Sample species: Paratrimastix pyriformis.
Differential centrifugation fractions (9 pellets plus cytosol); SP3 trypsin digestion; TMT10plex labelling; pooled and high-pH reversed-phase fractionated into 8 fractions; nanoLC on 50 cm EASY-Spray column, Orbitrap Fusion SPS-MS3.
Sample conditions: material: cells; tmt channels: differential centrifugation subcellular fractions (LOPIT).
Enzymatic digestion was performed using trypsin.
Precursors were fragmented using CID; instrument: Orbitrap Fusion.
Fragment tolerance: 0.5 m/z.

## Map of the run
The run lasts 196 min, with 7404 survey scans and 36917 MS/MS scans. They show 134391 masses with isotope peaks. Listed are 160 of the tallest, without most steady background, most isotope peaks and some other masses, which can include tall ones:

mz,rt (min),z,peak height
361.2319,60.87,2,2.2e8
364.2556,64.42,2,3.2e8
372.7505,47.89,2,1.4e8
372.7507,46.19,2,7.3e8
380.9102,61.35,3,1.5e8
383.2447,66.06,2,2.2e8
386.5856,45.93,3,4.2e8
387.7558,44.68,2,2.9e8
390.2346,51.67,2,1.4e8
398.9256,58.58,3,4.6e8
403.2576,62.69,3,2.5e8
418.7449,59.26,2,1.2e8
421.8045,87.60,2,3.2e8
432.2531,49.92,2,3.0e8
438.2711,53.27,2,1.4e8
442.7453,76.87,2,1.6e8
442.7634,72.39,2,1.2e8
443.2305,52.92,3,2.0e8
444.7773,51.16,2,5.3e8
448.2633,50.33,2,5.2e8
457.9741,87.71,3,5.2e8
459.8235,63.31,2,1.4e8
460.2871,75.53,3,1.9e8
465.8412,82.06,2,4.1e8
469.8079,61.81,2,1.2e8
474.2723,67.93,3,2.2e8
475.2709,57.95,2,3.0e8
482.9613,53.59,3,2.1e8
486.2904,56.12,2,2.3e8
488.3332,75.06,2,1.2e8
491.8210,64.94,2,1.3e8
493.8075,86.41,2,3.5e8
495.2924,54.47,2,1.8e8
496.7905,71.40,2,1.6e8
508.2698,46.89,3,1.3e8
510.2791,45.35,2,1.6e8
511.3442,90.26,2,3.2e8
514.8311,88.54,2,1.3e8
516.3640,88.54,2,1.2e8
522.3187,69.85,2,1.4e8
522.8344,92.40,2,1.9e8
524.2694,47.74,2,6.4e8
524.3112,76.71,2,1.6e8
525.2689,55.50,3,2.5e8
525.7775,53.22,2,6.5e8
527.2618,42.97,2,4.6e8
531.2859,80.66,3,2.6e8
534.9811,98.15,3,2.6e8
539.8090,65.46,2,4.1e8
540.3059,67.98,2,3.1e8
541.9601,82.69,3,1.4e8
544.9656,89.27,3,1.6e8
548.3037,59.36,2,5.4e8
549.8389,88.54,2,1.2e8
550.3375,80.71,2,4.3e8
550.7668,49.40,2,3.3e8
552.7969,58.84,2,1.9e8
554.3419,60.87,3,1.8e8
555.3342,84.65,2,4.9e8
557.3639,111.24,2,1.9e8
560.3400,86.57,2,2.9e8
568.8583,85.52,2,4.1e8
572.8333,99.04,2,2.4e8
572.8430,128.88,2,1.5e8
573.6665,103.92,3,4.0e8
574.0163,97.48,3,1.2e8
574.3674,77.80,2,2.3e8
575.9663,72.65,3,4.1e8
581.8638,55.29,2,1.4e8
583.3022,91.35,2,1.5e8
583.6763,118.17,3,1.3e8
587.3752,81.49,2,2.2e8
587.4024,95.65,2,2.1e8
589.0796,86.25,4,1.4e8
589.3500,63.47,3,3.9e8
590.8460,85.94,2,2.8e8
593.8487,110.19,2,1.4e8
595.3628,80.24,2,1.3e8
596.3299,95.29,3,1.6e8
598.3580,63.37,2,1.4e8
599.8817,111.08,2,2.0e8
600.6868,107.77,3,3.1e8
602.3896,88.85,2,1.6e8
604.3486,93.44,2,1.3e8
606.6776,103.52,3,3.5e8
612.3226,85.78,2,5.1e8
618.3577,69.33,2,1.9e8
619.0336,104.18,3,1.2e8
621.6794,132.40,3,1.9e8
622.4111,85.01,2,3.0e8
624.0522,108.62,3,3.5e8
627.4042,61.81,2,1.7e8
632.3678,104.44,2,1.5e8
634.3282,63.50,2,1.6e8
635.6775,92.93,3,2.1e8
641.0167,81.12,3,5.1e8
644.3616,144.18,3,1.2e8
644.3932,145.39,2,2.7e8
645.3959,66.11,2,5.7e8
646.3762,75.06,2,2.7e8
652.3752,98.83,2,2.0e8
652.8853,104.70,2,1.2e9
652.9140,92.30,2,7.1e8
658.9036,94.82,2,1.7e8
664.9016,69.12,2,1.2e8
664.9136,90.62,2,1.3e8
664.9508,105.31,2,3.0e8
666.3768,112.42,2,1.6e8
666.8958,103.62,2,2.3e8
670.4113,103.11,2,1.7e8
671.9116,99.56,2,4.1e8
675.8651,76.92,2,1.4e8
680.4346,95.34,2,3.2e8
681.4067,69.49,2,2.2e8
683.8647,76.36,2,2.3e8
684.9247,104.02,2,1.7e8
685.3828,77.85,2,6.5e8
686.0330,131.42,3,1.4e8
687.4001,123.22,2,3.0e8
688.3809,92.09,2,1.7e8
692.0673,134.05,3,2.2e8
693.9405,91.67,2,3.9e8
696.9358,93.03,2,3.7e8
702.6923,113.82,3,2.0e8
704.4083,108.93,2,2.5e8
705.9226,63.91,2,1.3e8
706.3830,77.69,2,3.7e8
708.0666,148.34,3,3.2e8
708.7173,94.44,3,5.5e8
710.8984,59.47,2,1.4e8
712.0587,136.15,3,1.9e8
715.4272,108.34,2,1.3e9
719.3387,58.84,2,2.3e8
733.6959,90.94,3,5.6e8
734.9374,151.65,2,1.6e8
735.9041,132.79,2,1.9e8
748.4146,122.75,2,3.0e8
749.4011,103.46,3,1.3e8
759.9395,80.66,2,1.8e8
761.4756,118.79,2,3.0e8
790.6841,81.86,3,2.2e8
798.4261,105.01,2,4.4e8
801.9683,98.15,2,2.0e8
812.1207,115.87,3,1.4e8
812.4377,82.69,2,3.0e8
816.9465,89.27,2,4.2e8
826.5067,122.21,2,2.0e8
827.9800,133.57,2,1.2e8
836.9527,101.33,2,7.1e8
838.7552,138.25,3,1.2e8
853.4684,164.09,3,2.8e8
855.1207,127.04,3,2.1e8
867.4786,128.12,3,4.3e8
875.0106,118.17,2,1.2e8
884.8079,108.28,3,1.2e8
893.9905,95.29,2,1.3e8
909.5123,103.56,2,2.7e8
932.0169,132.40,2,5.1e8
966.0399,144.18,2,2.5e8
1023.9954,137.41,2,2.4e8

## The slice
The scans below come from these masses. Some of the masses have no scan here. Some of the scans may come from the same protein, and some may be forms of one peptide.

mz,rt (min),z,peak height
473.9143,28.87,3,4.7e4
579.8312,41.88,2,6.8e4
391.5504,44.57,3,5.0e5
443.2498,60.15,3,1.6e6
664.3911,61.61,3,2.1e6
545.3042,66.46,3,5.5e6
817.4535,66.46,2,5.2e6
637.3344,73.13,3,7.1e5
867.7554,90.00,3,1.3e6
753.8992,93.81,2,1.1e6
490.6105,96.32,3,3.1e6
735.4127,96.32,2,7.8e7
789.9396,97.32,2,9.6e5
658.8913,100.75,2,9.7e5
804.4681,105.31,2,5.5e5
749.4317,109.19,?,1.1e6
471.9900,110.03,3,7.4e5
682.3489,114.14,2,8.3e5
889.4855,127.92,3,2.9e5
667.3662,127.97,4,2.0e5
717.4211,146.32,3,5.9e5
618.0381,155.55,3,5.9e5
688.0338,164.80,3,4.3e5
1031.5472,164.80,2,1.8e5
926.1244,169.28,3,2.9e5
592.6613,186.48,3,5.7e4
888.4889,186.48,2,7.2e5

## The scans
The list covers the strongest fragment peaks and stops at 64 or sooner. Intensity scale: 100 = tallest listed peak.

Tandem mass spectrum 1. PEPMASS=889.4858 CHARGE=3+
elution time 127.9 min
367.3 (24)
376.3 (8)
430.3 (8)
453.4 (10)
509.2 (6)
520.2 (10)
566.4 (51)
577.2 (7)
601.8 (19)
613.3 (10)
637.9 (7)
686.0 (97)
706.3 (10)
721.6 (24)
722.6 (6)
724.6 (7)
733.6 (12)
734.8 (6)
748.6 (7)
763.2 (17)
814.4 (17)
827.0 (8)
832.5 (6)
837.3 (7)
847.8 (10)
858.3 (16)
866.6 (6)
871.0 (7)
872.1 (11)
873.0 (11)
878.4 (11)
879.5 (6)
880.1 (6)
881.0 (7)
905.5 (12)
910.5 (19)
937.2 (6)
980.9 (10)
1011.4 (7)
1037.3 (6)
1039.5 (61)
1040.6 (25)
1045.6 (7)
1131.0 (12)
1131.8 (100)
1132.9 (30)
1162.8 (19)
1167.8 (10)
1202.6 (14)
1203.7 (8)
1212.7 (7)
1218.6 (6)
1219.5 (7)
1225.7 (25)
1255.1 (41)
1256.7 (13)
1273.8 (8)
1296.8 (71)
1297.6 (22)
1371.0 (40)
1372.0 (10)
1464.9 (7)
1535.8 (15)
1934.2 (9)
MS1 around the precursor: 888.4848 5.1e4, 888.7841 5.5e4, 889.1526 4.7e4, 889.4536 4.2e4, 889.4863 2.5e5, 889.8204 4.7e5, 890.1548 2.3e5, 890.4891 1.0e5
What each peak is: y2²⁺ at 367.3, y1 at 376.3, b2 at 430.3, y4²⁺ at 453.4, y6²⁺ at 566.4, b3 at 577.2, y7²⁺ at 601.8, b8²⁺ at 613.3, y9²⁺ at 686.0, b4 at 706.3, y10²⁺ at 721.6, y2 at 733.6, b5 at 763.2, y11²⁺ at 814.4, y4 at 905.5, b6 at 910.5, y14²⁺ at 980.9, b7 at 1039.5, b7+i at 1040.6, y15²⁺ at 1045.6, y6 at 1131.8, y6+i at 1132.9, y17²⁺ at 1162.8, y7 at 1202.6, y7+i at 1203.7, b8 at 1225.7, y8-NH3 at 1256.7, y8 at 1273.8, b9 at 1296.8, b9+i at 1297.6, y9 at 1371.0, y9+i at 1372.0, b11 at 1464.9, b12 at 1535.8
Candidate: (tmt)-LSFEGFEWAPAAPEGDK(tmt)K(tmt)
Probability: 99%

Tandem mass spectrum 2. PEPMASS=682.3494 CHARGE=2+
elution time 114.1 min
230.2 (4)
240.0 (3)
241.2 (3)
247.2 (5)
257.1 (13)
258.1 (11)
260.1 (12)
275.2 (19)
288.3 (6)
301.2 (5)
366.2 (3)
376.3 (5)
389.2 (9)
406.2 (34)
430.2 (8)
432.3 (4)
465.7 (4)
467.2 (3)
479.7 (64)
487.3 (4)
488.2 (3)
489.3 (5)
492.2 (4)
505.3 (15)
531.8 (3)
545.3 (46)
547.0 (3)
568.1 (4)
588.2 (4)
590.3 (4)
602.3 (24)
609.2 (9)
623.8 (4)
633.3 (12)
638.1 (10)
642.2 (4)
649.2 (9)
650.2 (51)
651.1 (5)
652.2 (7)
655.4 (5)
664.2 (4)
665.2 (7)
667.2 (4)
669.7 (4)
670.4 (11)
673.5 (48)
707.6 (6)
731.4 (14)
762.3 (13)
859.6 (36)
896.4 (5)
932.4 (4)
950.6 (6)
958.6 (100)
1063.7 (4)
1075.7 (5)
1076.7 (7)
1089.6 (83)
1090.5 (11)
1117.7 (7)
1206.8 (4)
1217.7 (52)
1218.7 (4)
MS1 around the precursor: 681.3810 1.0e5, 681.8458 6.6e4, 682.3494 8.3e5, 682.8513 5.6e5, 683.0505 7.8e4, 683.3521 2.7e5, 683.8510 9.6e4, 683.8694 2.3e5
What each peak is: y2-H2O at 257.1, y2 at 275.2, b1 at 301.2, y3-NH3 at 389.2, y3 at 406.2, b2 at 432.3, y4-H2O at 487.3, b3 at 489.3, y4 at 505.3, b4 at 602.3, y5 at 633.3, prec-H2O²⁺ at 673.5, b5 at 731.4, y6 at 762.3, b6 at 859.6, y8 at 932.4, b7 at 958.6, b8 at 1089.6, b8+i at 1090.5, b9 at 1217.7, b9+i at 1218.7
Candidate: (tmt)-AMGIEQVMQQ
Probability: 99%

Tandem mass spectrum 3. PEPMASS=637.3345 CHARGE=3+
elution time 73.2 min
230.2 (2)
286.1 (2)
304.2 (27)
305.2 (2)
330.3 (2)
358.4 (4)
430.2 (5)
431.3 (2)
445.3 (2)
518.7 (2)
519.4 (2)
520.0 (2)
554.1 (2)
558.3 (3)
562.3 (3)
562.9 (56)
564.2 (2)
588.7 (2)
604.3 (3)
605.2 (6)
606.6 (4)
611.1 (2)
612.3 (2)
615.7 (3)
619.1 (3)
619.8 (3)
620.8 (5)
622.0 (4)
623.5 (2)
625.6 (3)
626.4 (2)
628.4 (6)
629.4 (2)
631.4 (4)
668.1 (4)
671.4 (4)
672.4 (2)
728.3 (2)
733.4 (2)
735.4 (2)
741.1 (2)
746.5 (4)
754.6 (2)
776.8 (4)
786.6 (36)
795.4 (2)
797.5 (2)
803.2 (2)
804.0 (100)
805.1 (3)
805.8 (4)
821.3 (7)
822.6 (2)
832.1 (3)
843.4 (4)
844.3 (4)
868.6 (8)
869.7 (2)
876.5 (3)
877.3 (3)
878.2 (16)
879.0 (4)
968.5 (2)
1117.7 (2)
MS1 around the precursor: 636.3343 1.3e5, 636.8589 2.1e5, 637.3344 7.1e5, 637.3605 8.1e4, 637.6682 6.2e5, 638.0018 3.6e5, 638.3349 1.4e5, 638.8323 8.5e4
What each peak is: y2 at 304.2, b1 at 358.4, b2 at 445.3, y7²⁺ at 562.9, b4 at 671.4, b4+i at 672.4, b9²⁺ at 746.5, b5 at 786.6, b10²⁺ at 804.0, b6 at 843.4, b11²⁺ at 868.6
Candidate: (tmt)-QSLIDGC(cam)MK(tmt)DER
Probability: 99%

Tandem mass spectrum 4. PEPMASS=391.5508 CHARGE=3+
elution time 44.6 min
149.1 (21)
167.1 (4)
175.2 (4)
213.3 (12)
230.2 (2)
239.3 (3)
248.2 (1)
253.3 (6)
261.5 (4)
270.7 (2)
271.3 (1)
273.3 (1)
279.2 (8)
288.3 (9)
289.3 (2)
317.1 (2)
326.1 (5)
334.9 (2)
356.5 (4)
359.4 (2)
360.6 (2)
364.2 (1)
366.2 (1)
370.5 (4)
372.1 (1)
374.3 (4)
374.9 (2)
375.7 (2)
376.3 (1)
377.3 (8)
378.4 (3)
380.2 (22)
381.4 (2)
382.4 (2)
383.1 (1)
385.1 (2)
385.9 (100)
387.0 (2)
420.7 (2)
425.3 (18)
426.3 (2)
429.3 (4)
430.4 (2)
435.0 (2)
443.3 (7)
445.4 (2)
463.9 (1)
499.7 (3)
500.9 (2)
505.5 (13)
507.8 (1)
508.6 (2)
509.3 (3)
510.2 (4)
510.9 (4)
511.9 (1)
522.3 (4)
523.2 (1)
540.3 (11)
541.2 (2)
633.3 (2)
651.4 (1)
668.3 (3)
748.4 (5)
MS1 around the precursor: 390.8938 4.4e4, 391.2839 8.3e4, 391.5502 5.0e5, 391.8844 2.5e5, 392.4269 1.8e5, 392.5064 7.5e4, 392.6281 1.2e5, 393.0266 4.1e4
What each peak is: y1 at 175.2, y3²⁺ at 213.3, y4²⁺ at 270.7, y2 at 288.3, y5²⁺ at 334.9, b1 at 377.3, prec-H2O³⁺ at 385.9, y3 at 425.3, y3+i at 426.3, b5²⁺ at 443.3, b2 at 505.5, y4-H2O at 522.3, y4-H2O+i at 523.2, y4 at 540.3, y4+i at 541.2, b3 at 633.3, y5 at 668.3, b4 at 748.4
Candidate: (tmt)-FQQDHLR
Probability: 99%

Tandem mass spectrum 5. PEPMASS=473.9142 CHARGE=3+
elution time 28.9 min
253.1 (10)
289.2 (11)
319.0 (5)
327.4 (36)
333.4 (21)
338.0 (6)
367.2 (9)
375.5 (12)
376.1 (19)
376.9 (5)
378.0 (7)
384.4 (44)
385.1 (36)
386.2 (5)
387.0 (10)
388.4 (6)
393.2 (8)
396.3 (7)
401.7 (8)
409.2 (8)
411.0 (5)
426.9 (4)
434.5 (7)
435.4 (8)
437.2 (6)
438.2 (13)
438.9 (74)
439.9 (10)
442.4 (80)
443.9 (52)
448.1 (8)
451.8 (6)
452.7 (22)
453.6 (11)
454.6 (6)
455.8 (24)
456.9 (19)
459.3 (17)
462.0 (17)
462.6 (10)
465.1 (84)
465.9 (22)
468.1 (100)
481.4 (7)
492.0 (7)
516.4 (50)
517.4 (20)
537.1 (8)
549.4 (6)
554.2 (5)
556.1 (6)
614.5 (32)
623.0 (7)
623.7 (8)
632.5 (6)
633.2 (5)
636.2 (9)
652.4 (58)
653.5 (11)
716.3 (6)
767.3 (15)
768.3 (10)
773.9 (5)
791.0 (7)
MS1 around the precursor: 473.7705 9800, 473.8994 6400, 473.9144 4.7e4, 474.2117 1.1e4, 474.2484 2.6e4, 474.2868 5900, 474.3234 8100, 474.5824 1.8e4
What each peak is: y2 at 289.2, y6²⁺ at 327.4, b5²⁺ at 384.4, y7²⁺ at 385.1, y3 at 388.4, b2 at 438.2, y8²⁺ at 442.4, b6-H2O²⁺ at 443.9, b6²⁺ at 452.7, y4 at 459.3, prec-H2O³⁺ at 468.1, b7²⁺ at 481.4, y9²⁺ at 492.0, y5 at 516.4, y5+i at 517.4, b10-H2O²⁺ at 614.5, b4 at 652.4, b5 at 767.3
Candidate: (tmt)-AHVDDHGAVNR
Probability: 99%

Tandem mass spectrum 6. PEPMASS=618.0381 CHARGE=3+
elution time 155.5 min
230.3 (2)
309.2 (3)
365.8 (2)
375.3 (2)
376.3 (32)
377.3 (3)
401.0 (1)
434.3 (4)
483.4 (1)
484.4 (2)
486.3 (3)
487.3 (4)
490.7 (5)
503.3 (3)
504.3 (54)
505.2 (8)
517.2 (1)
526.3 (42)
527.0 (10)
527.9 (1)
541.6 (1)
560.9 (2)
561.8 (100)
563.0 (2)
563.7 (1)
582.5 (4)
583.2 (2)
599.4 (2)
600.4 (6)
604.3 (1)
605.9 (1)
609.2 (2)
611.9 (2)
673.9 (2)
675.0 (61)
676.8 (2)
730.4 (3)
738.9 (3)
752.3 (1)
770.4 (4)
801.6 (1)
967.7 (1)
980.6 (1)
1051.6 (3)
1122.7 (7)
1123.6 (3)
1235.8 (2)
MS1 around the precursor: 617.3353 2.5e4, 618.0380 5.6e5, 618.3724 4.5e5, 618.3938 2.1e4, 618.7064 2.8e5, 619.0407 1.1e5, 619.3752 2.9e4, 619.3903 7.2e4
What each peak is: y3²⁺ at 309.2, y1 at 376.3, y1+i at 377.3, b5²⁺ at 434.3, y2-H2O at 486.3, y2-NH3 at 487.3, b6²⁺ at 490.7, y2 at 504.3, y2+i at 505.2, b7²⁺ at 526.3, b8²⁺ at 561.8, y3-H2O at 599.4, y3-NH3 at 600.4, b10²⁺ at 675.0, b11²⁺ at 738.9, b4 at 770.4, b6 at 980.6, b7 at 1051.6, b8 at 1122.7, b8+i at 1123.6
Candidate: (tmt)-YETFPLAALLQK(tmt)
Probability: 99%

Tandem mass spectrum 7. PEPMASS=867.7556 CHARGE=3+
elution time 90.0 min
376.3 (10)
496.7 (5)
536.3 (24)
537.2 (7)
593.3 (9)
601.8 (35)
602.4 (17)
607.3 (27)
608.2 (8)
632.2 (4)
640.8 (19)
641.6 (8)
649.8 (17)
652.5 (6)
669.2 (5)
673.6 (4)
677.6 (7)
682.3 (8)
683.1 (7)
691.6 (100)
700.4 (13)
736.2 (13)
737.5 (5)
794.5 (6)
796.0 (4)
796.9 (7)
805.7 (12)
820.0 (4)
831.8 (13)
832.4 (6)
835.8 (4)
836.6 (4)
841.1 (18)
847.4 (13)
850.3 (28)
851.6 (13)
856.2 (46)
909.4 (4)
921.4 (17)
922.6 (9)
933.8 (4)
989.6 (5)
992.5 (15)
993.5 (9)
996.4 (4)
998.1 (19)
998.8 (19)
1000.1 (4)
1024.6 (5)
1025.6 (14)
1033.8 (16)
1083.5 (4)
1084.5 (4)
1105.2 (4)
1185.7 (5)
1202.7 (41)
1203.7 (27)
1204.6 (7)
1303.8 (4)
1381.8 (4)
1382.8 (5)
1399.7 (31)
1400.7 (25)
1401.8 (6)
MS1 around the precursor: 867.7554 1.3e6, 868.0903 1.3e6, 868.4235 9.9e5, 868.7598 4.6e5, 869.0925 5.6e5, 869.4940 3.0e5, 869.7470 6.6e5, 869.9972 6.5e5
What each peak is: y1 at 376.3, y7²⁺ at 496.7, y2 at 536.3, y2+i at 537.2, y9²⁺ at 601.8, y3 at 607.3, y3+i at 608.2, b11-H2O²⁺ at 640.8, b11²⁺ at 649.8, y10²⁺ at 652.5, b12-H2O²⁺ at 691.6, b12²⁺ at 700.4, y4 at 736.2, b14²⁺ at 805.7, b15²⁺ at 841.1, y14²⁺ at 847.4, y5 at 850.3, b7 at 909.4, y6 at 921.4, y6+i at 922.6, y7 at 992.5, y7+i at 993.5, b8 at 996.4, b18²⁺ at 998.1, b19-H2O²⁺ at 1024.6, b19²⁺ at 1033.8, b9 at 1083.5, y9 at 1202.7, y9+i at 1203.7, y10 at 1303.8, b12 at 1399.7, b12+i at 1400.7
Candidate: (tmt)-FDSGSADSSNTTPIAANEAC(cam)K(tmt)
Probability: 99%

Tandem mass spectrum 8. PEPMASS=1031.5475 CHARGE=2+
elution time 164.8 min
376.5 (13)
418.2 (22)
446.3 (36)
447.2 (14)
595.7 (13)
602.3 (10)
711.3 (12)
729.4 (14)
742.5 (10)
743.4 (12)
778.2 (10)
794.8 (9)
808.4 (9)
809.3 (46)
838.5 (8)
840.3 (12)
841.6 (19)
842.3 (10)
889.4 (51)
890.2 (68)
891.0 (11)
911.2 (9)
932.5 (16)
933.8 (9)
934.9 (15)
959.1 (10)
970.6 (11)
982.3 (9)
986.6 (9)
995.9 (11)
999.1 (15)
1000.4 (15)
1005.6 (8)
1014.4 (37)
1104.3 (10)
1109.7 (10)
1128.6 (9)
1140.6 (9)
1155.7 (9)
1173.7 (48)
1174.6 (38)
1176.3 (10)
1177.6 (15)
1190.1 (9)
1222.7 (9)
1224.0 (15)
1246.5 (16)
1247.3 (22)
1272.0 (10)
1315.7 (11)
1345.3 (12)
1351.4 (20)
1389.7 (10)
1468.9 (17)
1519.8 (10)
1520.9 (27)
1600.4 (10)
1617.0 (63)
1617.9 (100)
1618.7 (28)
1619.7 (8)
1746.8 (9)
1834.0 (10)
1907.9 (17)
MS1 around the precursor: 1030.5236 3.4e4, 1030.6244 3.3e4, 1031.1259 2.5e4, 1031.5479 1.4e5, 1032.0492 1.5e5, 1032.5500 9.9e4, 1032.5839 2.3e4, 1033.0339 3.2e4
What each peak is: a2 at 418.2, b2 at 446.3, b2+i at 447.2, b5 at 711.3, y6 at 742.5, y14²⁺ at 809.3, b6 at 840.3, y7 at 889.4, b7 at 911.2, y8-H2O at 986.6, b9 at 1173.7, b9+i at 1174.6, y10 at 1222.7, y13 at 1519.8, y14 at 1617.0
Candidate: (tmt)-SEPPAEAFDFFPLLPR
Probability: 99%

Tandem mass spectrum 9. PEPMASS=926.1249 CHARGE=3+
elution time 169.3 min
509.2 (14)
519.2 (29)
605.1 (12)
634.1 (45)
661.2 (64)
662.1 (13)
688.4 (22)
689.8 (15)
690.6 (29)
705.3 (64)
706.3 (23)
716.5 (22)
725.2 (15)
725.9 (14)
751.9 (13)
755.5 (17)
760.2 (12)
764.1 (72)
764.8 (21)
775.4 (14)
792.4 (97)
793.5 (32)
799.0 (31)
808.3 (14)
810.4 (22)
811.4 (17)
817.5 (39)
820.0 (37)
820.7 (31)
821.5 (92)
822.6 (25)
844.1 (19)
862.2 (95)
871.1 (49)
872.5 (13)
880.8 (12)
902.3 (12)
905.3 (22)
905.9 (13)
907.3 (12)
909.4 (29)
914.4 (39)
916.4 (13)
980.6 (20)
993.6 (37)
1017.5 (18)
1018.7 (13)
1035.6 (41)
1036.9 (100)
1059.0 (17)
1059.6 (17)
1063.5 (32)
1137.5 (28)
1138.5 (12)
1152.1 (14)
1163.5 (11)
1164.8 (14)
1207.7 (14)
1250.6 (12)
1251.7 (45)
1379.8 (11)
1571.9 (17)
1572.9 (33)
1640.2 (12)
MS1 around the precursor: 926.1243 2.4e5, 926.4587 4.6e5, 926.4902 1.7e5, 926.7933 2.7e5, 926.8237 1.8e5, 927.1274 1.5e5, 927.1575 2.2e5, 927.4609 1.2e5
What each peak is: y4 or y9²⁺ at 519.2, y6-NH3 at 688.4, b11²⁺ or y12-H2O²⁺ at 690.6, y6 at 705.3, y6+i at 706.3, b12²⁺ at 764.1, y7-NH3 at 775.4, y7 at 792.4, y7+i at 793.5, b13²⁺ at 820.7, b5 at 821.5, b5+i at 822.6, b14²⁺ at 871.1, b7-H2O at 1017.5, b7-H2O+i at 1018.7, b7 at 1035.6, b17²⁺ at 1036.9, y10 at 1137.5, y10+i at 1138.5, b9 at 1207.7, y11 at 1250.6, b11 at 1379.8
Candidate: (tmt)-DYTLVTIGDDGFLTLMSADNETR
Probability: 99%

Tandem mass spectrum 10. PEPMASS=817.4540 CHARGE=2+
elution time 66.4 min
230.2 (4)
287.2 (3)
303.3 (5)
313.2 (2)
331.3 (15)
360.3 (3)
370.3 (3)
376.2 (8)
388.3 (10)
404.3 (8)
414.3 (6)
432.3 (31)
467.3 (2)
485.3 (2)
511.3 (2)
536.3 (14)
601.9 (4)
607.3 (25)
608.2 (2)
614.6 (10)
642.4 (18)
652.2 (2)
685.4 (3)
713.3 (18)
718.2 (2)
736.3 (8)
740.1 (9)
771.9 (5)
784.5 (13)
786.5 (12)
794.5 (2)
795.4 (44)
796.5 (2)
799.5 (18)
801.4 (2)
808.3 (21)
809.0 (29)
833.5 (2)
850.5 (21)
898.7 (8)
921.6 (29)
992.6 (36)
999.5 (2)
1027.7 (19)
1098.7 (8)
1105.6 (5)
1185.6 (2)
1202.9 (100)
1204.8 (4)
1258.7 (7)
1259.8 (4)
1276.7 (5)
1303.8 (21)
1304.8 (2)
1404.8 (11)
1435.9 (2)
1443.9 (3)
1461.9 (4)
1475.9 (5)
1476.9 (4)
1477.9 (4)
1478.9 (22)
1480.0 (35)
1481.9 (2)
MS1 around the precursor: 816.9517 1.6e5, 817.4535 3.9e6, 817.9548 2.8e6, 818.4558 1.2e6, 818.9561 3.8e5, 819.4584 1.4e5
Against scan 7, this peptide measures about 967.35 Da lighter. The peaks in common include scan 7's y3, y4, y5, y6, y7, y9, y9²⁺ and y10. Moved by the same mass: scan 7's b12 to 432.3 (b2 here).
What each peak is: a1 at 303.3, b1 at 331.3, y1 at 376.2, a2 at 404.3, b2-H2O at 414.3, b2 at 432.3, b3-H2O at 511.3, y2 at 536.3, y9²⁺ at 601.9, y3 at 607.3, y3+i at 608.2, a4 at 614.6, b4 at 642.4, b5 at 713.3, y4 at 736.3, b6 at 784.5, prec-H2O²⁺ at 808.3, y5-NH3 at 833.5, y5 at 850.5, b7 at 898.7, y6 at 921.6, y7 at 992.6, b8 at 1027.7, b9 at 1098.7, y8 at 1105.6, y9-NH3 at 1185.6, y9 at 1202.9, b10 at 1258.7, b10+i at 1259.8, y10 at 1303.8, y10+i at 1304.8
Candidate: (tmt)-TTPIAANEAC(cam)K(tmt)
Probability: 99%

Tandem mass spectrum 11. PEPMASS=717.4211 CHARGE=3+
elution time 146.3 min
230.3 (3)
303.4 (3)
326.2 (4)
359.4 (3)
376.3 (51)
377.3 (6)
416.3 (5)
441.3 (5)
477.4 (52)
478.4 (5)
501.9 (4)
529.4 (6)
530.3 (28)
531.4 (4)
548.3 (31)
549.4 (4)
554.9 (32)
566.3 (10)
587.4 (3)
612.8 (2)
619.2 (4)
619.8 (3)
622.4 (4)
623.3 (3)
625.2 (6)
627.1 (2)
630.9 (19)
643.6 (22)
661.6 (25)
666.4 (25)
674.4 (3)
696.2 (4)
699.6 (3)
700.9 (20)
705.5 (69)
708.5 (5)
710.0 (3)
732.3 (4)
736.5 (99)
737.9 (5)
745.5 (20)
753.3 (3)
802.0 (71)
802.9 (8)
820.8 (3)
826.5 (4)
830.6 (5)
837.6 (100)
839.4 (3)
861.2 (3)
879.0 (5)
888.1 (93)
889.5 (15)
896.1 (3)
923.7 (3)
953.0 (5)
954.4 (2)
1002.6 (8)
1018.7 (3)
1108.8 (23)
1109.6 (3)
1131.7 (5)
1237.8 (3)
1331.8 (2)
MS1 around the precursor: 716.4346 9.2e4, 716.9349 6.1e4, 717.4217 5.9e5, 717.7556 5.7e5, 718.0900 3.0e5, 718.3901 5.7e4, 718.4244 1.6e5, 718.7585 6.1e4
What each peak is: y1-NH3 at 359.4, y1 at 376.3, y1+i at 377.3, y2 at 477.4, y2+i at 478.4, y3-H2O at 530.3, y3 at 548.3, y3+i at 549.4, b9²⁺ at 630.9, y4-H2O at 643.6, y4 at 661.6, b10²⁺ at 666.4, b4 at 674.4, b11-H2O²⁺ at 700.9, b11²⁺ at 710.0, b12-H2O²⁺ at 736.5, b12²⁺ at 745.5, b13²⁺ at 802.0, b14²⁺ at 837.6, b15-H2O²⁺ at 879.0, b15²⁺ at 888.1, b6 at 889.5, b7 at 1002.6, b8 at 1131.7, b10 at 1331.8
Candidate: (tmt)-ILFATNLEEASALATK(tmt)
Probability: 99%

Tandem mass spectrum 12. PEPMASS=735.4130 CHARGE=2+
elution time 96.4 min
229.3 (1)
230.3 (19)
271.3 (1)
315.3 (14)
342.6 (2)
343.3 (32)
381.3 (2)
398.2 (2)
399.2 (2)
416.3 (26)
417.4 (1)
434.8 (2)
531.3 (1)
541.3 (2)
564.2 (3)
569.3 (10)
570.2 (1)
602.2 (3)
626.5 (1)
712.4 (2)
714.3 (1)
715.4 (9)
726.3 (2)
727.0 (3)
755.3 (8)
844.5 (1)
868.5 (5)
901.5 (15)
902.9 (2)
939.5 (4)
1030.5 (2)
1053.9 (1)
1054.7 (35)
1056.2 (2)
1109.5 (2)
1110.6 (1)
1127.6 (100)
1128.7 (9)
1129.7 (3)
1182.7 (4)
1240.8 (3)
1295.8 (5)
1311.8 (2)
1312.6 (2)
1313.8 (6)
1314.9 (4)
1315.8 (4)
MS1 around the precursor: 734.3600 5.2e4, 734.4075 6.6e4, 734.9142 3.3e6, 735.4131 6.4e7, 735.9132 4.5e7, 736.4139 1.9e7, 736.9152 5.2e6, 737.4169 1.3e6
What each peak is: a1 at 315.3, b1 at 343.3, y3-H2O at 398.2, y3 at 416.3, y3+i at 417.4, y4 at 531.3, y10²⁺ at 564.2, b3 at 569.3, b3+i at 570.2, y5 at 602.2, y6 at 715.4, b5 at 755.3, b6 at 868.5, y8 at 901.5, b7 at 939.5, b8 at 1054.7, y10-H2O at 1109.5, y10 at 1127.6, y10+i at 1128.7, b9 at 1182.7, b10 at 1295.8
Candidate: (tmt)-LPEGELADQIR
Probability: 99%

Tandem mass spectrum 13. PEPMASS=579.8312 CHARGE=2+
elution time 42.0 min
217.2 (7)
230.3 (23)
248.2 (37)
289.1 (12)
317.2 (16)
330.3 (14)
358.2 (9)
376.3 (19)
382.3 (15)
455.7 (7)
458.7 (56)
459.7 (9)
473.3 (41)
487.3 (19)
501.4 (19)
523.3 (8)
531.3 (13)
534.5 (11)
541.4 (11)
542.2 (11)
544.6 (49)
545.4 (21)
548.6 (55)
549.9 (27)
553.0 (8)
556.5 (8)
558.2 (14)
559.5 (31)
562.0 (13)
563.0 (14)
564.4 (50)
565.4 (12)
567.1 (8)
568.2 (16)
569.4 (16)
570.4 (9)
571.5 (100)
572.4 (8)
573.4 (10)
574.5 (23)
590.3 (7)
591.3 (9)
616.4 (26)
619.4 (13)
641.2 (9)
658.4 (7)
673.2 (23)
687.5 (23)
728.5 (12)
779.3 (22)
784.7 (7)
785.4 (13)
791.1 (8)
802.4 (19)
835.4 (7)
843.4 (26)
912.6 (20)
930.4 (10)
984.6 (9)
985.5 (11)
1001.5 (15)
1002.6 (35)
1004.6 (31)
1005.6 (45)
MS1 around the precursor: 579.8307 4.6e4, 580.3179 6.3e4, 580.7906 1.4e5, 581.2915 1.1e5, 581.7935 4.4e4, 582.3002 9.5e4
What each peak is: nothing assigned
Candidate: unassigned

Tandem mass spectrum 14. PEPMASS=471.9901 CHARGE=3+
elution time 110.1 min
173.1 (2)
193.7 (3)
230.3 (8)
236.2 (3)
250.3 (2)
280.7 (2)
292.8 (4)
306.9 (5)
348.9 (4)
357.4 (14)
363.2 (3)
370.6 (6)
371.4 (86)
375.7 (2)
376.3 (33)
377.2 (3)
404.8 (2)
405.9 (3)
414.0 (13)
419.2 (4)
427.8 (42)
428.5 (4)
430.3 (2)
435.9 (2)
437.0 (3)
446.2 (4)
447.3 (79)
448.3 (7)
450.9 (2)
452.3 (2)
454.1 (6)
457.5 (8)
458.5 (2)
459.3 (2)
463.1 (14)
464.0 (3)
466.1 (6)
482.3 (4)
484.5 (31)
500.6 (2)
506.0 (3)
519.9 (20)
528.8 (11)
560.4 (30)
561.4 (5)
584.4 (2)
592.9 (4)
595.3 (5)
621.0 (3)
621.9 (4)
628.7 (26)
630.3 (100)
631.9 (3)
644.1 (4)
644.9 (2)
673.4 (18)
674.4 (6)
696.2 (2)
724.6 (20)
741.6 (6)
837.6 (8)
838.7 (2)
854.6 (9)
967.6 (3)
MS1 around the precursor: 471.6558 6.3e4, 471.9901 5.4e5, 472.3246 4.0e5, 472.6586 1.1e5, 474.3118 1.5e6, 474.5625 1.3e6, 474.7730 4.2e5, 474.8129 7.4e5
What each peak is: b1²⁺ at 193.7, b4²⁺ at 371.4, y1 at 376.3, y1+i at 377.2, b5²⁺ at 427.8, y2-NH3 at 430.3, y2 at 447.3, y2+i at 448.3, b6²⁺ at 484.5, b7²⁺ at 519.9, y3 at 560.4, y3+i at 561.4, a3 at 584.4, y4 at 673.4, y4+i at 674.4, b5 at 854.6, b6 at 967.6
Candidate: (tmt)-RLLELLAK(tmt)
Probability: 99%

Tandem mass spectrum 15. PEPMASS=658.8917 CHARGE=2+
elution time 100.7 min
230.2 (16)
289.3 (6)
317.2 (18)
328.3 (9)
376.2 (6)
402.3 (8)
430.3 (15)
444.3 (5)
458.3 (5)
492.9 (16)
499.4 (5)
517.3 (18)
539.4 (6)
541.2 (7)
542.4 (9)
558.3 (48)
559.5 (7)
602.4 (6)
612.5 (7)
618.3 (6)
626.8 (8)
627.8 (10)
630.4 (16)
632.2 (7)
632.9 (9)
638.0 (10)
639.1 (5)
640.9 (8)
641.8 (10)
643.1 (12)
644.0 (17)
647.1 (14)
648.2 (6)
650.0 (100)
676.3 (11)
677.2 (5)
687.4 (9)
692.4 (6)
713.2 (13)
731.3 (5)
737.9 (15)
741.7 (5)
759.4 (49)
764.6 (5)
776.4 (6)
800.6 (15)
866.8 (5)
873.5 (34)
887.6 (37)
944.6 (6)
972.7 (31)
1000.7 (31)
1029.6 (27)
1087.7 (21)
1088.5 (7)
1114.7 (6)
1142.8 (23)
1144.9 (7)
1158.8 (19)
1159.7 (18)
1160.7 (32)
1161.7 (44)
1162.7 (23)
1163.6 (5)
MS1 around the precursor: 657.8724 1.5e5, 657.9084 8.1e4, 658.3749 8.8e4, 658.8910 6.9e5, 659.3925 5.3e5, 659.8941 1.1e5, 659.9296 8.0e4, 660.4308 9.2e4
What each peak is: a1 at 289.3, b1 at 317.2, y3-NH3 at 328.3, a2 at 402.3, b2 at 430.3, y4 at 444.3, b3-H2O at 499.4, b3 at 517.3, y5-NH3 at 541.2, y5 at 558.3, y5+i at 559.5, a4 at 602.4, b4-H2O at 612.5, b4 at 630.4, prec-H2O²⁺ at 650.0, y6 at 687.4, b5 at 759.4, y7 at 800.6, b6 at 873.5, y8 at 887.6, a7 at 944.6, b7 at 972.7, y9 at 1000.7, b8 at 1029.6, a9 at 1114.7, b9 at 1142.8
Candidate: (tmt)-SLSLENVGLR
Probability: 99%

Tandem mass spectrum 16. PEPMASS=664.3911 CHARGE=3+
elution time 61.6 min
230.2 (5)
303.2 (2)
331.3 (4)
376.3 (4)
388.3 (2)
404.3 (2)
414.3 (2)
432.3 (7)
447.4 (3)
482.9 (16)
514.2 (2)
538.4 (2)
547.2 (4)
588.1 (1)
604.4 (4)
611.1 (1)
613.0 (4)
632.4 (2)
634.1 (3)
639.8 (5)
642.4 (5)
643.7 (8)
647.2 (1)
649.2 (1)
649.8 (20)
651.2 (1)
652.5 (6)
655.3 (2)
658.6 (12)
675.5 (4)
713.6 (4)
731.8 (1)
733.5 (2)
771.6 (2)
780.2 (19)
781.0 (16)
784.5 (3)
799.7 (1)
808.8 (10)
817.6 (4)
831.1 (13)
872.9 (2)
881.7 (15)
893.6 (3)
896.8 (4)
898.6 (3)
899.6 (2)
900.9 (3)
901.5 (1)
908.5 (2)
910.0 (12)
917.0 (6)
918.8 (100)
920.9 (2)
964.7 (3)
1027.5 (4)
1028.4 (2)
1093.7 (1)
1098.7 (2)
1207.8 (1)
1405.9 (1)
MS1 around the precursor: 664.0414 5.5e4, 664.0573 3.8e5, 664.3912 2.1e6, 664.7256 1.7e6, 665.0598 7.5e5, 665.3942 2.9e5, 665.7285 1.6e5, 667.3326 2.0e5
Compared with scan 10, the neutral mass is about 357.26 Da heavier. The peaks in common include that scan's b2, b4, b5, b6, b7, b8, b9 and y1. Shifted by that mass, divided by the ion's charge: that scan's y2 to 893.6 (y3 here), y3 to 964.7 (y4 here), y4 to 1093.7 (y5 here), y5 to 1207.8 (y6 here), y9²⁺ to 780.2 (y10²⁺ here).
What each peak is: b1 at 331.3, y1 at 376.3, b2 at 432.3, y3²⁺ at 447.4, y4²⁺ at 482.9, y6²⁺ at 604.4, y7²⁺ at 639.8, b4 at 642.4, prec-H2O³⁺ at 658.6, y8²⁺ at 675.5, b5 at 713.6, y10²⁺ at 780.2, b6 at 784.5, b11²⁺ at 808.8, y11²⁺ at 831.1, y3 at 893.6, b7 at 898.6, b7+i at 899.6, y4 at 964.7, b8 at 1027.5, b8+i at 1028.4, y5 at 1093.7, b9 at 1098.7, y6 at 1207.8
Candidate: (tmt)-TTPIAANEAC(cam)K(tmt)K(tmt)
Probability: 99%

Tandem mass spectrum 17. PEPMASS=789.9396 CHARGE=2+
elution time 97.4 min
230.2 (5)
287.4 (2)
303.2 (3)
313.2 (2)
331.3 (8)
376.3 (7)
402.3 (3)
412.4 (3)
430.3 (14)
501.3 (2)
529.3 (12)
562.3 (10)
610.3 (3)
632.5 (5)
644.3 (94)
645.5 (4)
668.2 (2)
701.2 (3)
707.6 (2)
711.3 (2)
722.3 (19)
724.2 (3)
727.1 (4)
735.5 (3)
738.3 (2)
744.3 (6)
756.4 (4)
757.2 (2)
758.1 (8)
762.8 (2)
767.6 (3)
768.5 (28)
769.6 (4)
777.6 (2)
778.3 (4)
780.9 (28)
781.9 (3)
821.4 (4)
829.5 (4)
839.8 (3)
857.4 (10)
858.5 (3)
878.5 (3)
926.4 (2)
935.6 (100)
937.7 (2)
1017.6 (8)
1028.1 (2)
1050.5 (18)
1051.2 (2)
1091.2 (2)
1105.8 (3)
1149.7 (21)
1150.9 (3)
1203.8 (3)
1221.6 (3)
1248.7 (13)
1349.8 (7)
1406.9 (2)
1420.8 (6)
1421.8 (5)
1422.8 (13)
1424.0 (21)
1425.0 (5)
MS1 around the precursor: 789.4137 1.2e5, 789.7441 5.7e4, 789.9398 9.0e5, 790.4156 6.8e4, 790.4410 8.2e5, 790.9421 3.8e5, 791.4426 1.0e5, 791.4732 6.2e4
What each peak is: a1 at 303.2, b1 at 331.3, y1 at 376.3, a2 at 402.3, b2-H2O at 412.4, b2 at 430.3, a3 at 501.3, b3 at 529.3, y2 at 562.3, b4 at 644.3, b4+i at 645.5, b5 at 701.2, y3 at 722.3, prec-H2O²⁺ at 780.9, y4 at 821.4, a7 at 829.5, b7 at 857.4, b7+i at 858.5, y5 at 878.5, y6 at 935.6, b8 at 1017.6, y7 at 1050.5, y8 at 1149.7, y9 at 1248.7
Candidate: (tmt)-TVVDGGVC(cam)WK(tmt)
Probability: 99%

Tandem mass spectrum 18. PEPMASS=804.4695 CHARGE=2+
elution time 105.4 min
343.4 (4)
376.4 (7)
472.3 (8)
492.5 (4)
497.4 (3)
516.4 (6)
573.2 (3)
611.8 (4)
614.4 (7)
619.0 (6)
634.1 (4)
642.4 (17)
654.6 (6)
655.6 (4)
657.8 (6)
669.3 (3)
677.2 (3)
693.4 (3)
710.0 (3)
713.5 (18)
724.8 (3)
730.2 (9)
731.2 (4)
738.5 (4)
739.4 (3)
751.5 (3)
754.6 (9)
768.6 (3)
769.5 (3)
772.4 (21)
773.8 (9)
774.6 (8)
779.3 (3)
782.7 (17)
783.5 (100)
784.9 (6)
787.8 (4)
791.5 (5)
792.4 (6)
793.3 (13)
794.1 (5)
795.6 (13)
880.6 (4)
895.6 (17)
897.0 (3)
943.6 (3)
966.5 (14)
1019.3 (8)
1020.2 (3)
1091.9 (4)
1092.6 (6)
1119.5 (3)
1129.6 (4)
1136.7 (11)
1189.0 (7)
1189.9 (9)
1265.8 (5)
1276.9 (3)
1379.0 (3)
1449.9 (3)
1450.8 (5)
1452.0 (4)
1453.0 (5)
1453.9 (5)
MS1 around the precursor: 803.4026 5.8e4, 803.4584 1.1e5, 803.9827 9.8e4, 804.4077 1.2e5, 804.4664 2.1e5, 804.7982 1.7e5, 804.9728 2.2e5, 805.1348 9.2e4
What each peak is: b1 at 343.4, b2 at 472.3, a4 at 614.4, b4 at 642.4, b5 at 713.5, prec-H2O²⁺ at 795.6, y9 at 895.6, y10 at 966.5, y12-NH3 at 1119.5, y12 at 1136.7, y13 at 1265.8
Candidate: (tmt)-IEGIAPGPASLTPR
Probability: 75%
Runners-up: something unlisted (confidence 25%)

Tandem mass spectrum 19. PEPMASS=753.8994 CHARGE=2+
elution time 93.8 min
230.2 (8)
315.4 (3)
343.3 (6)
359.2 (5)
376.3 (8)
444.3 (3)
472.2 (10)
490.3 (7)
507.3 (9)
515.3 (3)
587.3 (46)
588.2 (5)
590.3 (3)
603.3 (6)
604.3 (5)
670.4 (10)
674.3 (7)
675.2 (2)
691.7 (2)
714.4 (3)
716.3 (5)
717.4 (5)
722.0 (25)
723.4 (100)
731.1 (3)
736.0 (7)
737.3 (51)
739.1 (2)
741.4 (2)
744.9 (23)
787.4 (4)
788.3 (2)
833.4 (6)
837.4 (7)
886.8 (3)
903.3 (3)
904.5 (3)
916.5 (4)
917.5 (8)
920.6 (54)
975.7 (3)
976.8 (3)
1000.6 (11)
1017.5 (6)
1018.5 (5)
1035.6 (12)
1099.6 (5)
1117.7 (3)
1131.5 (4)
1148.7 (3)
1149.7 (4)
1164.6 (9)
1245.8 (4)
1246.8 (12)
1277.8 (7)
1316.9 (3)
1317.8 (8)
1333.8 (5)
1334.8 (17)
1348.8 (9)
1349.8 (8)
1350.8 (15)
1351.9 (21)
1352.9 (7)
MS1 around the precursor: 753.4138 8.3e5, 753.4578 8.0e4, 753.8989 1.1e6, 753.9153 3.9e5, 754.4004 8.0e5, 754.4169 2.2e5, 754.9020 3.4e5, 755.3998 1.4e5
What each peak is: a1 at 315.4, b1 at 343.3, y1-NH3 at 359.2, y1 at 376.3, a2 at 444.3, b2 at 472.2, y2-NH3 at 490.3, y2 at 507.3, b3 at 587.3, b3+i at 588.2, y3 at 670.4, b4 at 674.3, b4+i at 675.2, prec-H2O²⁺ at 744.9, y4 at 833.4, b5 at 837.4, y5 at 920.6, b6 at 1000.6, y6-H2O at 1017.5, y6 at 1035.6, b7 at 1131.5, y7 at 1164.6
Candidate: (tmt)-LEDSYYMK(tmt)
Probability: 99%

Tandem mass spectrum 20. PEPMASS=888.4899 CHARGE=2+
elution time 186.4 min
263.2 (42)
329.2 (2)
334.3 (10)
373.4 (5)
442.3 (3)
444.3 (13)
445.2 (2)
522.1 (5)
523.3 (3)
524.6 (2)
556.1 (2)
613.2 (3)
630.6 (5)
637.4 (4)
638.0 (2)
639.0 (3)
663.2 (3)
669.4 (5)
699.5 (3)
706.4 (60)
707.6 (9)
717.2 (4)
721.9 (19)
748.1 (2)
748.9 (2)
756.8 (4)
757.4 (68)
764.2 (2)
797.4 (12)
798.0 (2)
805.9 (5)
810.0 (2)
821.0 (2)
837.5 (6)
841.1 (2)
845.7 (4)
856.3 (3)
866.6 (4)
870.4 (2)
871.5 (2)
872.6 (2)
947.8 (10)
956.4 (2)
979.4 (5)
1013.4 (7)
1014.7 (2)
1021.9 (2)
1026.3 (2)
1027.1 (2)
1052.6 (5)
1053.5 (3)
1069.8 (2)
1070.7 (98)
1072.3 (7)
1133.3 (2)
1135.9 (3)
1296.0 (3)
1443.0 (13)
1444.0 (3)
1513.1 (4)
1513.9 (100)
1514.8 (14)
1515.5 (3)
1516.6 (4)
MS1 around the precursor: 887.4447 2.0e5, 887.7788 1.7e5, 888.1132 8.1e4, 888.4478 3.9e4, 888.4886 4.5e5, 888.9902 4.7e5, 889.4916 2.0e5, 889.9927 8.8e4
What each peak is: y2 at 263.2, b1 at 329.2, y3 at 334.3, b2 at 442.3, b4 at 669.4, y6 at 706.4, b5 at 797.4, b6-H2O at 866.6, y8 at 979.4, b7-H2O at 1052.6, b7-H2O+i at 1053.5, b7 at 1070.7, b10 at 1443.0, b10+i at 1444.0, b11 at 1513.9, b11+i at 1514.8
Candidate: (tmt)-VLNLQSWPQFAPF
Probability: 99%

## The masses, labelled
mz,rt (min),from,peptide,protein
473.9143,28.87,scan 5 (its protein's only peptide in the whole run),(tmt)-AHVDDHGAVNR,TmcB/TmcC TPR repeats domain-containing protein (A0ABQ8UKQ3) (rests on one peptide)
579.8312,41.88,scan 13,no label,-
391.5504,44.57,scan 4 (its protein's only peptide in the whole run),(tmt)-FQQDHLR,SP-RING-type domain-containing protein (A0ABQ8URY6) (rests on one peptide)
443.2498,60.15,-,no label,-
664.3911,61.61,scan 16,(tmt)-TTPIAANEAC(cam)K(tmt)K(tmt),Eukaryotic translation initiation factor 5A (A0ABQ8UHU4)
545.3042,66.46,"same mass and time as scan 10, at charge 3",(tmt)-TTPIAANEAC(cam)K(tmt),Eukaryotic translation initiation factor 5A (A0ABQ8UHU4)
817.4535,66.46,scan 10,(tmt)-TTPIAANEAC(cam)K(tmt),Eukaryotic translation initiation factor 5A (A0ABQ8UHU4)
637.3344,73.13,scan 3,(tmt)-QSLIDGC(cam)MK(tmt)DER,HEAT repeat-containing protein 1 (A0ABQ8UVW5)
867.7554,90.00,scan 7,(tmt)-FDSGSADSSNTTPIAANEAC(cam)K(tmt),Eukaryotic translation initiation factor 5A (A0ABQ8UHU4)
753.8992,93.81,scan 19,(tmt)-LEDSYYMK(tmt),Histidine kinase (A0ABQ8UM18)
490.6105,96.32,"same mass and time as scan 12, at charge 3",(tmt)-LPEGELADQIR,Eukaryotic translation initiation factor 5A (A0ABQ8UHU4)
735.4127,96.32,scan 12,(tmt)-LPEGELADQIR,Eukaryotic translation initiation factor 5A (A0ABQ8UHU4)
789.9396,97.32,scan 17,(tmt)-TVVDGGVC(cam)WK(tmt),Histidine kinase (A0ABQ8UM18)
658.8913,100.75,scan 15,(tmt)-SLSLENVGLR,Uncharacterized protein (A0ABQ8UBC9)
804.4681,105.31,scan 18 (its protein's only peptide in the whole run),(tmt)-IEGIAPGPASLTPR (uncertain),"EamA domain-containing protein (A0ABQ8UCX9), if the peptide is right (rests on one peptide)"
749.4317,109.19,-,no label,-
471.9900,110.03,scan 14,(tmt)-RLLELLAK(tmt),HEAT repeat-containing protein 1 (A0ABQ8UVW5)
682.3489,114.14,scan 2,(tmt)-AMGIEQVMQQ,Eukaryotic translation initiation factor 5A (A0ABQ8UHU4)
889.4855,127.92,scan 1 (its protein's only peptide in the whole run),(tmt)-LSFEGFEWAPAAPEGDK(tmt)K(tmt),Uncharacterized protein (A0ABQ8ULI4) (rests on one peptide)
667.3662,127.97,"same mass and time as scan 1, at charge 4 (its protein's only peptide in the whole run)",(tmt)-LSFEGFEWAPAAPEGDK(tmt)K(tmt),Uncharacterized protein (A0ABQ8ULI4) (rests on one peptide)
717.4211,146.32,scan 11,(tmt)-ILFATNLEEASALATK(tmt),Histidine kinase (A0ABQ8UM18)
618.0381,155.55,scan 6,(tmt)-YETFPLAALLQK(tmt),Histidine kinase (A0ABQ8UM18)
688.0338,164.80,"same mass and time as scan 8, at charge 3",(tmt)-SEPPAEAFDFFPLLPR,Uncharacterized protein (A0ABQ8UBC9)
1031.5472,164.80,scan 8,(tmt)-SEPPAEAFDFFPLLPR,Uncharacterized protein (A0ABQ8UBC9)
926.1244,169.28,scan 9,(tmt)-DYTLVTIGDDGFLTLMSADNETR,Eukaryotic translation initiation factor 5A (A0ABQ8UHU4)
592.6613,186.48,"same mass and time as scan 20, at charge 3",(tmt)-VLNLQSWPQFAPF,HEAT repeat-containing protein 1 (A0ABQ8UVW5)
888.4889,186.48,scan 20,(tmt)-VLNLQSWPQFAPF,HEAT repeat-containing protein 1 (A0ABQ8UVW5)

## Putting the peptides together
- Scans 2, 7, 9, 10, 12 and 16: 6 peptides of Eukaryotic translation initiation factor 5A (PAPYR_5314, A0ABQ8UHU4). These scans cover residues 9-30, 91-113, 118-128 and 148-157 of its 161 residues.
- Scans 3, 14 and 20: 3 peptides of HEAT repeat-containing protein 1 (PAPYR_595, A0ABQ8UVW5). These scans cover residues 147-159, 169-180 and 382-389 of its 470 residues.
- Scans 6, 11, 17 and 19: 4 peptides of Histidine kinase (PAPYR_3615, A0ABQ8UM18). These scans cover residues 225-240, 429-436, 715-724 and 823-834 of its 1220 residues.
- Scans 8 and 15: 2 peptides of Uncharacterized protein (PAPYR_8162, A0ABQ8UBC9). These scans cover residues 11-26 and 369-378 of its 3112 residues.